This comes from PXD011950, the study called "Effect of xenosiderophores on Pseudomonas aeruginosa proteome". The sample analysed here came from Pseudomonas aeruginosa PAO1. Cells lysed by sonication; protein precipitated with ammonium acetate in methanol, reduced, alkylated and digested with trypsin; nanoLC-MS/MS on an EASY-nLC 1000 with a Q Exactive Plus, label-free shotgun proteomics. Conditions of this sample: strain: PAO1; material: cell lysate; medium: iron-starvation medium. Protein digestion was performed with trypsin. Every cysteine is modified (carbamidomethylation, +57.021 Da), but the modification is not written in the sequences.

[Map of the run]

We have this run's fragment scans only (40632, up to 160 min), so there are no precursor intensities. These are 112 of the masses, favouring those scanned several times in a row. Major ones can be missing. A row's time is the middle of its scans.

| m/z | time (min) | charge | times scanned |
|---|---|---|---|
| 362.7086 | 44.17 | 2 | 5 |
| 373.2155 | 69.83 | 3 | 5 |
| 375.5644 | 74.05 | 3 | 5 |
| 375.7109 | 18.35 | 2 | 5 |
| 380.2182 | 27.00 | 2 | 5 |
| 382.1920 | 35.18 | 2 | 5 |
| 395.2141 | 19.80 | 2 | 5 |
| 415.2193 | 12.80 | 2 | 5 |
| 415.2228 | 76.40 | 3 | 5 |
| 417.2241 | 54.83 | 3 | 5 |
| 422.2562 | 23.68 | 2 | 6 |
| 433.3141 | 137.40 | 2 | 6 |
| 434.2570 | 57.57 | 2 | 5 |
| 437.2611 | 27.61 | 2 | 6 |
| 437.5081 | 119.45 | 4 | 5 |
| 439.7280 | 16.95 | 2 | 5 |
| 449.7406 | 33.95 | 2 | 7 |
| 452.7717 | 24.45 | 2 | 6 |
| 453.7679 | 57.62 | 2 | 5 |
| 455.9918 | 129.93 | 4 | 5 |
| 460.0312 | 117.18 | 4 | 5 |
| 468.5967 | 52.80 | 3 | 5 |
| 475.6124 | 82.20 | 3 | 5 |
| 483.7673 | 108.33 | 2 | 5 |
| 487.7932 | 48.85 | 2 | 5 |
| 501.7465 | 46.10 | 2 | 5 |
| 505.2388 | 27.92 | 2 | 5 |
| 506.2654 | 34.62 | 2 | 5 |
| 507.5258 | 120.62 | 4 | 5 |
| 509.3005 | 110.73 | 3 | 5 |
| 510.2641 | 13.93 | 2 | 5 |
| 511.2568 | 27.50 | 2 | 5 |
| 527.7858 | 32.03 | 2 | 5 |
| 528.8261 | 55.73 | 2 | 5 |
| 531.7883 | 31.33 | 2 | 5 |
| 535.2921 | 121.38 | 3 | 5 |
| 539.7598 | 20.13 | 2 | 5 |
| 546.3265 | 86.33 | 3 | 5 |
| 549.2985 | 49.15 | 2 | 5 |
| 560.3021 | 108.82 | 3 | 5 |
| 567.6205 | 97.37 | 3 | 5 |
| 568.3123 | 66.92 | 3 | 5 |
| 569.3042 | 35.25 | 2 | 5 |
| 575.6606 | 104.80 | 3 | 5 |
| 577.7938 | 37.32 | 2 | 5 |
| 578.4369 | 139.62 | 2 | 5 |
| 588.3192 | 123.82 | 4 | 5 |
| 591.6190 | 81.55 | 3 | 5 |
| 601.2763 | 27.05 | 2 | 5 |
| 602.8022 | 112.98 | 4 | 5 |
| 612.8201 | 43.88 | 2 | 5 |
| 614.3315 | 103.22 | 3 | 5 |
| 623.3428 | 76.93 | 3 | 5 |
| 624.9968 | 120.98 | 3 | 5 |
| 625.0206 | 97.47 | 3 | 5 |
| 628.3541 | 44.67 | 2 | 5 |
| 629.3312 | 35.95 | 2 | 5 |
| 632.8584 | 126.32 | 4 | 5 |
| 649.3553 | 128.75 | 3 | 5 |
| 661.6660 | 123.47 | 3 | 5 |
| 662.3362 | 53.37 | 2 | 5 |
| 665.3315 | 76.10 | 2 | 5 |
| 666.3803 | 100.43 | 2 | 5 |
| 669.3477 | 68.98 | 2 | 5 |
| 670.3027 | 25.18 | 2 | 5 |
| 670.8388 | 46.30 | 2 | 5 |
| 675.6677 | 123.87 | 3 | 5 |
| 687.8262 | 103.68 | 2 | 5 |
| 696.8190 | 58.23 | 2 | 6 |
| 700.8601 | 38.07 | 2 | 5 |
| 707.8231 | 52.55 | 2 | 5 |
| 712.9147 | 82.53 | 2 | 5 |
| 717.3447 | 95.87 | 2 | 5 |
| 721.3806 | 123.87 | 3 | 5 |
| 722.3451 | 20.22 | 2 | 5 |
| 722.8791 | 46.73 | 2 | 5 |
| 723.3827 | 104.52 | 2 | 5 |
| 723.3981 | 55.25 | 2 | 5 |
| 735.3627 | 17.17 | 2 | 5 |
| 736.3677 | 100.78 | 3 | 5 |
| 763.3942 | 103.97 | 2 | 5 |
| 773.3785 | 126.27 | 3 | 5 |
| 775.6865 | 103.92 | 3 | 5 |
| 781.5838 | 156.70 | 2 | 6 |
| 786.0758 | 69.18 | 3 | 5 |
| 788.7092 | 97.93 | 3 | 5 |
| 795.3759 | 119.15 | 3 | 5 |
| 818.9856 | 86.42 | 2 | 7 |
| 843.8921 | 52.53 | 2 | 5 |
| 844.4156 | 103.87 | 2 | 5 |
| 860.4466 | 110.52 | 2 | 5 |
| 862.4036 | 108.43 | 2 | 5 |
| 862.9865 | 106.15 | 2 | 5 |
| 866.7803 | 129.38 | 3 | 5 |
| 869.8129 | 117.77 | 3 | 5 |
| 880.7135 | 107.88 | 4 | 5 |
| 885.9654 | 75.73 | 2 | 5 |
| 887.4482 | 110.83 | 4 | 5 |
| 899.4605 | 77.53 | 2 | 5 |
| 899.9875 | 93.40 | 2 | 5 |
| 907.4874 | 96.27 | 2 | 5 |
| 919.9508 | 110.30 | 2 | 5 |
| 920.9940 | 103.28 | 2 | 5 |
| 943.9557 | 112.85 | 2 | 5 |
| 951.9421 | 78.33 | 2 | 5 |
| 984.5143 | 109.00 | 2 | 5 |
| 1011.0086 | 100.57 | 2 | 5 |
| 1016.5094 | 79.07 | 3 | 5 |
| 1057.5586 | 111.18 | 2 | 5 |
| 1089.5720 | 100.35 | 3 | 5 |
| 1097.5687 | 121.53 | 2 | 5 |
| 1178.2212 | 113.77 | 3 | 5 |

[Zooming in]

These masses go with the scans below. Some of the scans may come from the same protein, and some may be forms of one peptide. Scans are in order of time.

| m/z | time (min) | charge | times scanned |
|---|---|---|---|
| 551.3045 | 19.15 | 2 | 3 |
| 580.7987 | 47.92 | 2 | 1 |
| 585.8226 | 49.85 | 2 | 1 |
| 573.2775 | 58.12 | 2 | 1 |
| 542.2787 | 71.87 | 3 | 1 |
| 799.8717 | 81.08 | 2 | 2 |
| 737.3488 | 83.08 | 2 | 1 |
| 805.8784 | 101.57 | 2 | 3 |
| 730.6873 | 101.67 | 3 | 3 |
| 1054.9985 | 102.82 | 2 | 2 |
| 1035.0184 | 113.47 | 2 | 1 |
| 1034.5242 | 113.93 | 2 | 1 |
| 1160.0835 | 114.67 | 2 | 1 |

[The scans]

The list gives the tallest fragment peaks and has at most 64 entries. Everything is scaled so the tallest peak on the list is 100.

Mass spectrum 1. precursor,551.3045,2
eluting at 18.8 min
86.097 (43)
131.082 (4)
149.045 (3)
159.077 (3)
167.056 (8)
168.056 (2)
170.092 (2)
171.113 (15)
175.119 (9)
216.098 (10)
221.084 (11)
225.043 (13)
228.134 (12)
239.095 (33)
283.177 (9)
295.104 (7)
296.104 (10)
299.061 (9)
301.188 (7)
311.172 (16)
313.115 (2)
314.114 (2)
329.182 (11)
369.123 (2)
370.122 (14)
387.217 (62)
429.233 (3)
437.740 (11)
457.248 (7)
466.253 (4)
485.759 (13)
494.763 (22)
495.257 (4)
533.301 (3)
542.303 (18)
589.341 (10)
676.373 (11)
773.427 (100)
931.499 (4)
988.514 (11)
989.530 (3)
Peak annotations:
175.119 y1
589.341 y5
676.373 y6
773.427 y7
387.217 y7²⁺
437.740 y8²⁺
931.499 y9
466.253 y9²⁺
988.514 y10
494.763 y10²⁺
171.113 b2
228.134 b3
329.182 b4
457.248 y9-H2O²⁺
485.759 y10-H2O²⁺
311.172 b4-H2O
495.257 b6-H2O
301.188 a4
542.303 p-H2O²⁺
131.082 GT-CO internal
159.077 GT internal
216.098 GGT internal
86.097 L/I immonium
Leading candidate: IGGTPSGTQKR
ID confidence: almost certain
Could also be: none close
Source protein: Osmotically inducible lipoprotein OsmE (osmE, Q9HUT7)

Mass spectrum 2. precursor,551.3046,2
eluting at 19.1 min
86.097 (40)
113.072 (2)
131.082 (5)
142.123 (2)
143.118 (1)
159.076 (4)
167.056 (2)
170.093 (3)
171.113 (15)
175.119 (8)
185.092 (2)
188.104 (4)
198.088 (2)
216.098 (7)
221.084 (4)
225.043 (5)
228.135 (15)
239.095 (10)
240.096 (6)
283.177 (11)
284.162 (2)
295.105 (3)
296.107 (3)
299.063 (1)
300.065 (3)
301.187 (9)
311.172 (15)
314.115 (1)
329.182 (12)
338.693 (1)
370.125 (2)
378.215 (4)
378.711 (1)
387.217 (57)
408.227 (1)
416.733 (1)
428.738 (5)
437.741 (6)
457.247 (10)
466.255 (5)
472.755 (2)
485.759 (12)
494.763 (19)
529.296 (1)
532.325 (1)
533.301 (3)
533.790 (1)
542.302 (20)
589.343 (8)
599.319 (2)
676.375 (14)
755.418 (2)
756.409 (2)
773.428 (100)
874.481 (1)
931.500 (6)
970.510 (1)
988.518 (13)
The same precursor as scan 1 and at about the same time. Shared peaks include scan 1's y6, y7, y7²⁺, y8²⁺, y9, y9²⁺, y10 and y10²⁺.
Peak annotations:
175.119 y1
532.325 y4
589.343 y5
676.375 y6
338.693 y6²⁺
773.428 y7
387.217 y7²⁺
874.481 y8
437.741 y8²⁺
931.500 y9
466.255 y9²⁺
988.518 y10
494.763 y10²⁺
171.113 b2
228.135 b3
329.182 b4
755.418 y7-H2O
756.409 y7-NH3
378.215 y7-H2O²⁺
428.738 y8-H2O²⁺
457.247 y9-H2O²⁺
970.510 y10-H2O
485.759 y10-H2O²⁺
311.172 b4-H2O
408.227 b5-H2O
143.118 a2
301.187 a4
542.302 p-H2O²⁺
131.082 GT-CO internal
159.076 GT internal
185.092 PS internal
198.088 GGT-H2O internal
216.098 GGT internal
599.319 PSGTQK internal
86.097 L/I immonium
Leading candidate: IGGTPSGTQKR
ID confidence: almost certain
Could also be: none close
Source protein: Osmotically inducible lipoprotein OsmE (osmE, Q9HUT7)

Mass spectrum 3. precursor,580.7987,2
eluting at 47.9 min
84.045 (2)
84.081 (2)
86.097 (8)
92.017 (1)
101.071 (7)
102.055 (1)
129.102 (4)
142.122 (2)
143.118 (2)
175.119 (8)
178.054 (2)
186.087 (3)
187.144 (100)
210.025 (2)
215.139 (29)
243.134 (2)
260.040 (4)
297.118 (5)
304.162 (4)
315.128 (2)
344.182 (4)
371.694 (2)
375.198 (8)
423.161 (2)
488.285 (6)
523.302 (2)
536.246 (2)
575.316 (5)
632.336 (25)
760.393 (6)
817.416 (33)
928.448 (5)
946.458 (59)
Peak annotations:
175.119 y1
304.162 y2
375.198 y3
488.285 y4
575.316 y5
632.336 y6
760.393 y7
817.416 y8
946.458 y9
215.139 b2
344.182 b3
371.694 y7-H2O²⁺
928.448 y9-H2O
187.144 a2
186.087 GQ internal
243.134 IE internal
297.118 EGQ-H2O internal
315.128 EGQ internal
84.045 E-H2O immonium
86.097 L/I immonium
101.071 Q immonium
102.055 E immonium
Leading candidate: TIEGQGSLAER
ID confidence: almost certain
Could also be: none close
Source protein: GS catalytic domain-containing protein (ALP65_03404, A0A3M5EFU7)

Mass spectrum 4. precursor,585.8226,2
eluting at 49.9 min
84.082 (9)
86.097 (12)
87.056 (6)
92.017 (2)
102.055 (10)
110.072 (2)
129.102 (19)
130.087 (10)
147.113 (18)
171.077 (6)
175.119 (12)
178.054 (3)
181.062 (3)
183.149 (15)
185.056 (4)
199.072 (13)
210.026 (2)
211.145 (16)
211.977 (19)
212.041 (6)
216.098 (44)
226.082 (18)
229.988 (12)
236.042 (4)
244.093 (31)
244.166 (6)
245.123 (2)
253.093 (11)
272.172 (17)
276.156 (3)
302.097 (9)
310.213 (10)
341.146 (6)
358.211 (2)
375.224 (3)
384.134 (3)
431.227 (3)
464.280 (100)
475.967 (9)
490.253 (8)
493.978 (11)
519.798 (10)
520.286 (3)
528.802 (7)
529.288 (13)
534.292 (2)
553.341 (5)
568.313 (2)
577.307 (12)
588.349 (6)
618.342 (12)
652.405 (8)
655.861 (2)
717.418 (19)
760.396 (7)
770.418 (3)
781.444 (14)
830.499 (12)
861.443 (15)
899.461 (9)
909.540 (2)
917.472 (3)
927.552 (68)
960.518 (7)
Peak annotations:
147.113 y1
276.156 y2
375.224 y3
490.253 y4
618.342 y5
717.418 y6
830.499 y7
927.552 y8
464.280 y8²⁺
528.802 y9²⁺
244.093 b2
341.146 b3
129.102 y1-H2O
130.087 y1-NH3
909.540 y8-H2O
519.798 y9-H2O²⁺
520.286 y9-NH3²⁺
226.082 b2-H2O
87.056 a1
216.098 a2
577.307 p-NH3²⁺
183.149 PL-CO internal
211.145 PL internal
310.213 PLV internal
652.405 PLVKDV internal
84.082 K-NH3 immonium
86.097 L/I immonium
102.055 E immonium
Leading candidate: NEPLVKDVEK
ID confidence: almost certain
Could also be: none close
Source protein: Osmotically inducible lipoprotein OsmE (osmE, Q9HUT7)

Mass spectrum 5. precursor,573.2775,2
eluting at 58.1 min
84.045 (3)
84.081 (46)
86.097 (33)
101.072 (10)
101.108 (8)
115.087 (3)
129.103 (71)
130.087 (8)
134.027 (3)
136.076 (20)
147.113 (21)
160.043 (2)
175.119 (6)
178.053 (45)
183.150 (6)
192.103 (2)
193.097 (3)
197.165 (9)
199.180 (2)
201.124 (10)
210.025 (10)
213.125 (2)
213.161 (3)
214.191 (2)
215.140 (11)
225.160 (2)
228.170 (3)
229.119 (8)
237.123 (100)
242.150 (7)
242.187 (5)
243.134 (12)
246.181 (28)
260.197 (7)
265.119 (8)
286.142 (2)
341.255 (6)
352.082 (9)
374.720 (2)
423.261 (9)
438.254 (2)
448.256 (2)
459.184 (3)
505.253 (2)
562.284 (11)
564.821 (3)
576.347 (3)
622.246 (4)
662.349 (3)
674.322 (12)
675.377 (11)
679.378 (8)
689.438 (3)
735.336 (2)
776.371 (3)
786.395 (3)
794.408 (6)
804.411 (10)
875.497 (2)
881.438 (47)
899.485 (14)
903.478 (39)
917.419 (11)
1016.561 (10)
Peak annotations:
147.113 y1
260.197 y2
423.261 y3
679.378 y5
794.408 y6
881.438 y7
265.119 b2
129.103 y1-H2O
130.087 y1-NH3
242.187 y2-H2O
662.349 y5-NH3
237.123 a2
459.184 SDQQ internal
84.045 Q-NH3 immonium
84.081 K-NH3 immonium
86.097 L/I immonium
101.072 Q immonium
101.108 K immonium
136.076 Y immonium
Leading candidate: TYSDQQYLK
ID confidence: almost certain
Could also be: none close
Source protein: DNA polymerase III subunit alpha (dnaE, Q9HXZ1)

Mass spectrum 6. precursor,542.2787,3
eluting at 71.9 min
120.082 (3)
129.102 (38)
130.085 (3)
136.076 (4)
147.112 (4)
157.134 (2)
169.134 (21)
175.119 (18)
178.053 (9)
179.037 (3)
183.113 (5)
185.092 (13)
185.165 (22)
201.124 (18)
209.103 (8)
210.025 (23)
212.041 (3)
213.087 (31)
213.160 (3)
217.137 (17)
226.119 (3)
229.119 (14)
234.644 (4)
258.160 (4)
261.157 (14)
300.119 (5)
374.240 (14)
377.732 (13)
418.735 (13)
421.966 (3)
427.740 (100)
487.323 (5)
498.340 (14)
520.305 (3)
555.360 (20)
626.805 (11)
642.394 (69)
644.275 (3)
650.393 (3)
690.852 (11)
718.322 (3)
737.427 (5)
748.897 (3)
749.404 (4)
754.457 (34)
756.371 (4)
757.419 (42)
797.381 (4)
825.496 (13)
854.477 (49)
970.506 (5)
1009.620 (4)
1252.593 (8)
Peak annotations:
147.112 y1
261.157 y2
374.240 y3
487.323 y4
650.393 y5
737.427 y6
1252.593 y11
626.805 y11²⁺
690.852 y12²⁺
756.371 y13²⁺
129.102 y1-H2O
130.085 y1-NH3
217.137 a2
136.076 Y immonium
Leading candidate: LMKPGSCNSYILNK
ID confidence: highly likely
Could also be: none close
Source protein: Osmotically inducible lipoprotein OsmE (osmE, Q9HUT7)

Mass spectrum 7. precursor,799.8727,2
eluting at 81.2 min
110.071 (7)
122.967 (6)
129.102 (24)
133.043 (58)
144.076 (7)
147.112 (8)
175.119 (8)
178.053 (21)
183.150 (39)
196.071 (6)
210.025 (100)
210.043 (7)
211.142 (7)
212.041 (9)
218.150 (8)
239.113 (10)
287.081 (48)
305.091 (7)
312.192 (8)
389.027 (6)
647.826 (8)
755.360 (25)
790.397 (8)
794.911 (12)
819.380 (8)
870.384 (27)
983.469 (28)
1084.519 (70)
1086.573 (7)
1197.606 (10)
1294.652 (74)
Peak annotations:
147.112 y1
218.150 y2
755.360 y7
870.384 y8
983.469 y9
1084.519 y10
1197.606 y11
1294.652 y12
647.826 y12²⁺
305.091 b3
129.102 y1-H2O
287.081 b3-H2O
183.150 PI-CO internal
211.142 PI internal
312.192 PIT internal
133.043 C(cam) immonium
Leading candidate: GSCPITLDYTSADAK
ID confidence: almost certain
Could also be: none close
Source protein: DNA polymerase III subunit alpha (dnaE, Q9HXZ1)

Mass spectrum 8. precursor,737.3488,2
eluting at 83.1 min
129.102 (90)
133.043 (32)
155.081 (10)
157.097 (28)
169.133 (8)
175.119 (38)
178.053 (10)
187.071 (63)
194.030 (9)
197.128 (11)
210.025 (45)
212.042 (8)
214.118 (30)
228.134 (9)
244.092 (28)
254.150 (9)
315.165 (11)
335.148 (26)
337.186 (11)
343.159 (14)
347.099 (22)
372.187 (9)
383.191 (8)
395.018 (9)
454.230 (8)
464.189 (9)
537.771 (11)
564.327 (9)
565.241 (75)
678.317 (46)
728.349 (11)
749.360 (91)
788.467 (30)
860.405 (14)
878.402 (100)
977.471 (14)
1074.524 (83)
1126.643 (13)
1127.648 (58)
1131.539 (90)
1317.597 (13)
Peak annotations:
175.119 y1
335.148 y2
464.189 y3
565.241 y4
678.317 y5
749.360 y6
878.402 y7
977.471 y8
1074.524 y9
537.771 y9²⁺
1131.539 y10
1317.597 y12
157.097 b2
214.118 b3
343.159 b4
860.405 y7-H2O
129.102 a2
315.165 a4
728.349 p-H2O²⁺
155.081 GP internal
169.133 PV-CO internal
187.071 GE internal
197.128 PV internal
244.092 GEG internal
254.150 GPV internal
383.191 EGPV internal
133.043 C(cam) immonium
Leading candidate: GVGEGPVEAITECR
ID confidence: highly likely
Could also be: none close
Source protein: DNA polymerase III subunit alpha (dnaE, Q9HXZ1)

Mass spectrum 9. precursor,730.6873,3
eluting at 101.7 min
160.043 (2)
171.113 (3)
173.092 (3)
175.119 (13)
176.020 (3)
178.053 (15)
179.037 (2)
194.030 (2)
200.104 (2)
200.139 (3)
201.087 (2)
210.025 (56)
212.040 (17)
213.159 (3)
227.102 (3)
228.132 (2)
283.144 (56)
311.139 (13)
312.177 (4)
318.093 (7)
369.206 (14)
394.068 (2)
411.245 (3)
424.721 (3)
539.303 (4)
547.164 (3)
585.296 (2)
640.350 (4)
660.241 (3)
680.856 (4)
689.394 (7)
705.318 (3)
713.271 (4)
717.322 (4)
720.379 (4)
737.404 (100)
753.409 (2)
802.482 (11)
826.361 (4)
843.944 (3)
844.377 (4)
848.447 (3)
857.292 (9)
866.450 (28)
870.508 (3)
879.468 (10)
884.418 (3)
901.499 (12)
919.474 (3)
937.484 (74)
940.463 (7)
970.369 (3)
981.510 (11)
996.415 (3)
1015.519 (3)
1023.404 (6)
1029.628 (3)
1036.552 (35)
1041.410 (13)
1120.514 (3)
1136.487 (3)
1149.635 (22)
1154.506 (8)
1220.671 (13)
Peak annotations:
175.119 y1
312.177 y2
411.245 y3
539.303 y4
640.350 y5
737.404 y6
369.206 y6²⁺
866.450 y7
937.484 y8
1036.552 y9
1149.635 y10
1220.671 y11
753.409 y14²⁺
940.463 y18²⁺
311.139 b2
857.292 b8
970.369 b9
1041.410 b10
1154.506 b11
720.379 y6-NH3
424.721 y7-H2O²⁺
919.474 y8-H2O
1023.404 b10-H2O
1136.487 b11-H2O
283.144 a2
171.113 VA internal
173.092 AE-CO internal
200.139 QV-CO internal
201.087 AE internal
213.159 LV internal
227.102 EP internal
228.132 QV internal
318.093 SDD internal
Leading candidate: FYGSDDGDLALVAEPTQVHR
ID confidence: almost certain
Could also be: none close
Source protein: GS catalytic domain-containing protein (ALP65_03404, A0A3M5EFU7)

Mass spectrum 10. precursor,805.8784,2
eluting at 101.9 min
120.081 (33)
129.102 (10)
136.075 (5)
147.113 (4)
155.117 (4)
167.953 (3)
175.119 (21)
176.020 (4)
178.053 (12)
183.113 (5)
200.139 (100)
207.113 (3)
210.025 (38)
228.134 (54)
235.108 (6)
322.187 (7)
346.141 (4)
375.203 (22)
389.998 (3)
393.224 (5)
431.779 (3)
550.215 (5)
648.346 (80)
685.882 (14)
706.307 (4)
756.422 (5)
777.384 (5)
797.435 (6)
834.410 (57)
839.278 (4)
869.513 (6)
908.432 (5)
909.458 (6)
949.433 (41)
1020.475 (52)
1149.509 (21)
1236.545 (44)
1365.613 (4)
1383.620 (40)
Peak annotations:
175.119 y1
322.187 y2
393.224 y3
648.346 y6
777.384 y7
834.410 y8
949.433 y9
1020.475 y10
1149.509 y11
1236.545 y12
1383.620 y13
228.134 b2
375.203 b3
1365.613 y13-H2O
200.139 a2
207.113 FS-CO internal
235.108 FS internal
120.081 F immonium
Leading candidate: NIFSEADGEPSAAFR
ID confidence: almost certain
Could also be: none close
Source protein: GS catalytic domain-containing protein (ALP65_03404, A0A3M5EFU7)

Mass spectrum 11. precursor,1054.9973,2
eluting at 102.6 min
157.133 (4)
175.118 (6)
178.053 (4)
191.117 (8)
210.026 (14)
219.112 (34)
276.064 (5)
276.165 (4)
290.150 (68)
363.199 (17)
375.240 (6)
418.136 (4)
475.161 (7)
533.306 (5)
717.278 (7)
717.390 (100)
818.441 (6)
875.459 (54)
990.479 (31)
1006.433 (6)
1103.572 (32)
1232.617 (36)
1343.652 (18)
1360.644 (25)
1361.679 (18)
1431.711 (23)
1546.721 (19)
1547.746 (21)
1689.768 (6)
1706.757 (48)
Peak annotations:
175.118 y1
276.165 y2
363.199 y3
533.306 y5
717.390 y7
818.441 y8
875.459 y9
990.479 y10
1103.572 y11
1232.617 y12
1431.711 y14
1546.721 y15
1706.757 y16
219.112 b2
290.150 b3
1006.433 b9
1343.652 y13-NH3
1689.768 y16-NH3
191.117 a2
276.064 CD internal
475.161 CDAQ internal
Leading candidate: AFAICDAQELDGTPSGLSTR
ID confidence: almost certain
Could also be: none close
Source protein: GS catalytic domain-containing protein (ALP65_03404, A0A3M5EFU7)

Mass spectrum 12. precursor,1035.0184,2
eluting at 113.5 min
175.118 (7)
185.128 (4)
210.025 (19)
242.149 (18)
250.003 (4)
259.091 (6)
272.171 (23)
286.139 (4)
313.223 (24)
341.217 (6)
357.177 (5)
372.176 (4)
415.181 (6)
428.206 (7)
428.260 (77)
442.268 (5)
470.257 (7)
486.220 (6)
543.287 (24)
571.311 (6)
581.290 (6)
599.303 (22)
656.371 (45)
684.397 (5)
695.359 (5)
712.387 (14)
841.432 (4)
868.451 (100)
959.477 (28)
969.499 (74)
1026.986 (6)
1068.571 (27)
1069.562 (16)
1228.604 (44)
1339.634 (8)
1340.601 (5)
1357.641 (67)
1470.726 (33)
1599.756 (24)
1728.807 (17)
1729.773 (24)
Peak annotations:
175.118 y1
272.171 y2
428.260 y4
543.287 y5
656.371 y6
868.451 y8
969.499 y9
1068.571 y10
1228.604 y11
1357.641 y12
1470.726 y13
1599.756 y14
1728.807 y15
185.128 b2
242.149 b3
341.217 b4
470.257 b5
599.303 b6
712.387 b7
841.432 b8
1339.634 y12-H2O
1340.601 y12-NH3
581.290 b6-H2O
313.223 a4
442.268 a5
571.311 a6
259.091 EE internal
286.139 GVE internal
357.177 AGVE internal
372.176 EEI internal
415.181 GVEE internal
Leading candidate: LAGVEEIECVTPDLN[+0.9840]GVPR
ID confidence: almost certain
Could also be: none close
Source protein: GS catalytic domain-containing protein (ALP65_03404, A0A3M5EFU7)

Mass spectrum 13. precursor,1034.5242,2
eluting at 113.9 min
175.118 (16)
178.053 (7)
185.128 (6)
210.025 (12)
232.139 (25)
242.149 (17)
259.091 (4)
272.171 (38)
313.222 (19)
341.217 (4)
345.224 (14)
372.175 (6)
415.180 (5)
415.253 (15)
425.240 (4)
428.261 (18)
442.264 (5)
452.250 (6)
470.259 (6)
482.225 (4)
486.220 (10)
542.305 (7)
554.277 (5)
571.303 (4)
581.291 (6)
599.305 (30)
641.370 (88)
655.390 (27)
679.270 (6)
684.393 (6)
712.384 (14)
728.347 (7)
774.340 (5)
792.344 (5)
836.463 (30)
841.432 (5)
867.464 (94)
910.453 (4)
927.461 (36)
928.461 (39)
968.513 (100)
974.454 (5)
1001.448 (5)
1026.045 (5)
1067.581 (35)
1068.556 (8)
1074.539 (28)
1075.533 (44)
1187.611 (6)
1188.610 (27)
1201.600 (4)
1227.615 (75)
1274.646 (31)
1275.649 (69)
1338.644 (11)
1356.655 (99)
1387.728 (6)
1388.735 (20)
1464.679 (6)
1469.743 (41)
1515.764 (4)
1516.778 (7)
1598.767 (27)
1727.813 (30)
Relative to scan 12, this peptide measures about 0.99 Da lighter. The peaks in common include that scan's b4, b5, b6, b7, b8, y1, y2 and y4. Moved by the same mass: scan 12's y5 to 542.305, y6 to 655.390, y8 to 867.464, y9 to 968.513, y10 to 1067.581.
Peak annotations:
175.118 y1
272.171 y2
428.261 y4
542.305 y5
655.390 y6
867.464 y8
968.513 y9
1067.581 y10
1227.615 y11
1356.655 y12
1469.743 y13
1598.767 y14
1727.813 y15
185.128 b2
242.149 b3
341.217 b4
470.259 b5
599.305 b6
712.384 b7
841.432 b8
1001.448 b9
1338.644 y12-H2O
452.250 b5-H2O
581.291 b6-H2O
313.222 a4
442.264 a5
571.303 a6
684.393 a7
259.091 EE internal
372.175 EEI internal
415.180 GVEE internal
Leading candidate: LAGVEEIECVTPDLNGVPR
ID confidence: almost certain
Could also be: none close
Source protein: GS catalytic domain-containing protein (ALP65_03404, A0A3M5EFU7)

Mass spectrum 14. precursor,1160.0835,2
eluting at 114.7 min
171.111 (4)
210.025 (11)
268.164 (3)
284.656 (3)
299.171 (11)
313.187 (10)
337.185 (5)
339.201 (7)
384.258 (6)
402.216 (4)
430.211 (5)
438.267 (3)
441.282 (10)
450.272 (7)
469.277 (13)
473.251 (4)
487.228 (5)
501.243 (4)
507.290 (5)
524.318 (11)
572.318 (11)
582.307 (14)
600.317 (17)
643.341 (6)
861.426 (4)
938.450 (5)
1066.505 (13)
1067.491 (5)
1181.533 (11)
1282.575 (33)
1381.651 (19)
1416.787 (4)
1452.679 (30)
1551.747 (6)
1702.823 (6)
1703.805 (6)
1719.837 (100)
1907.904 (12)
Peak annotations:
938.450 y8
1066.505 y9
1181.533 y10
1282.575 y11
1381.651 y12
1452.679 y13
1551.747 y14
1719.837 y16
1907.904 y18
171.111 b2
299.171 b4
469.277 b6
600.317 b7
1702.823 y16-NH3
582.307 b7-H2O
441.282 a6
572.318 a7
268.164 PAV internal
339.201 PAVA internal
Leading candidate: AVAGLGMPAVAVTDQSNMCSLVK
ID confidence: almost certain
Could also be: none close
Source protein: DNA polymerase III subunit alpha (dnaE, Q9HXZ1)

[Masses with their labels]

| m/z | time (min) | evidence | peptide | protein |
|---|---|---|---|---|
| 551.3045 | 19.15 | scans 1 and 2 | IGGTPSGTQKR | osmE |
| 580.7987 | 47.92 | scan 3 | TIEGQGSLAER | GS catalytic domain-containing protein (A0A3M5EFU7) |
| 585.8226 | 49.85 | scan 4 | NEPLVKDVEK | osmE |
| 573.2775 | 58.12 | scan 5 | TYSDQQYLK | dnaE |
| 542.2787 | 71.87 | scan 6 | LMKPGSCNSYILNK | osmE |
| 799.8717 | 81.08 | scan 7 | GSCPITLDYTSADAK | dnaE |
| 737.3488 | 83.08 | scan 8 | GVGEGPVEAITECR | dnaE |
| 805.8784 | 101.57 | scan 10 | NIFSEADGEPSAAFR | GS catalytic domain-containing protein (A0A3M5EFU7) |
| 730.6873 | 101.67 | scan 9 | FYGSDDGDLALVAEPTQVHR | GS catalytic domain-containing protein (A0A3M5EFU7) |
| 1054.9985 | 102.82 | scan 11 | AFAICDAQELDGTPSGLSTR | GS catalytic domain-containing protein (A0A3M5EFU7) |
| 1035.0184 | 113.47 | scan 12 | LAGVEEIECVTPDLN[+0.9840]GVPR | GS catalytic domain-containing protein (A0A3M5EFU7) |
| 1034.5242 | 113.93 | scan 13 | LAGVEEIECVTPDLNGVPR | GS catalytic domain-containing protein (A0A3M5EFU7) |
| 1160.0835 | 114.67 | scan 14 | AVAGLGMPAVAVTDQSNMCSLVK | dnaE |

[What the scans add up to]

- Scans 1, 2, 4 and 6: 3 peptides of Osmotically inducible lipoprotein OsmE (osmE, Q9HUT7). These scans cover residues 34-43 and 53-77 of its 114 residues.
- Scans 3, 9, 10, 11, 12 and 13: 5 peptides of GS catalytic domain-containing protein (ALP65_03404, A0A3M5EFU7). These scans cover residues 2-31, 66-85, 94-113 and 269-283 of its 378 residues.
- Scans 5, 7, 8 and 14: 4 peptides of DNA polymerase III subunit alpha (dnaE, Q9HXZ1). These scans cover residues 29-51, 232-240, 841-854 and 1124-1138 of its 1173 residues.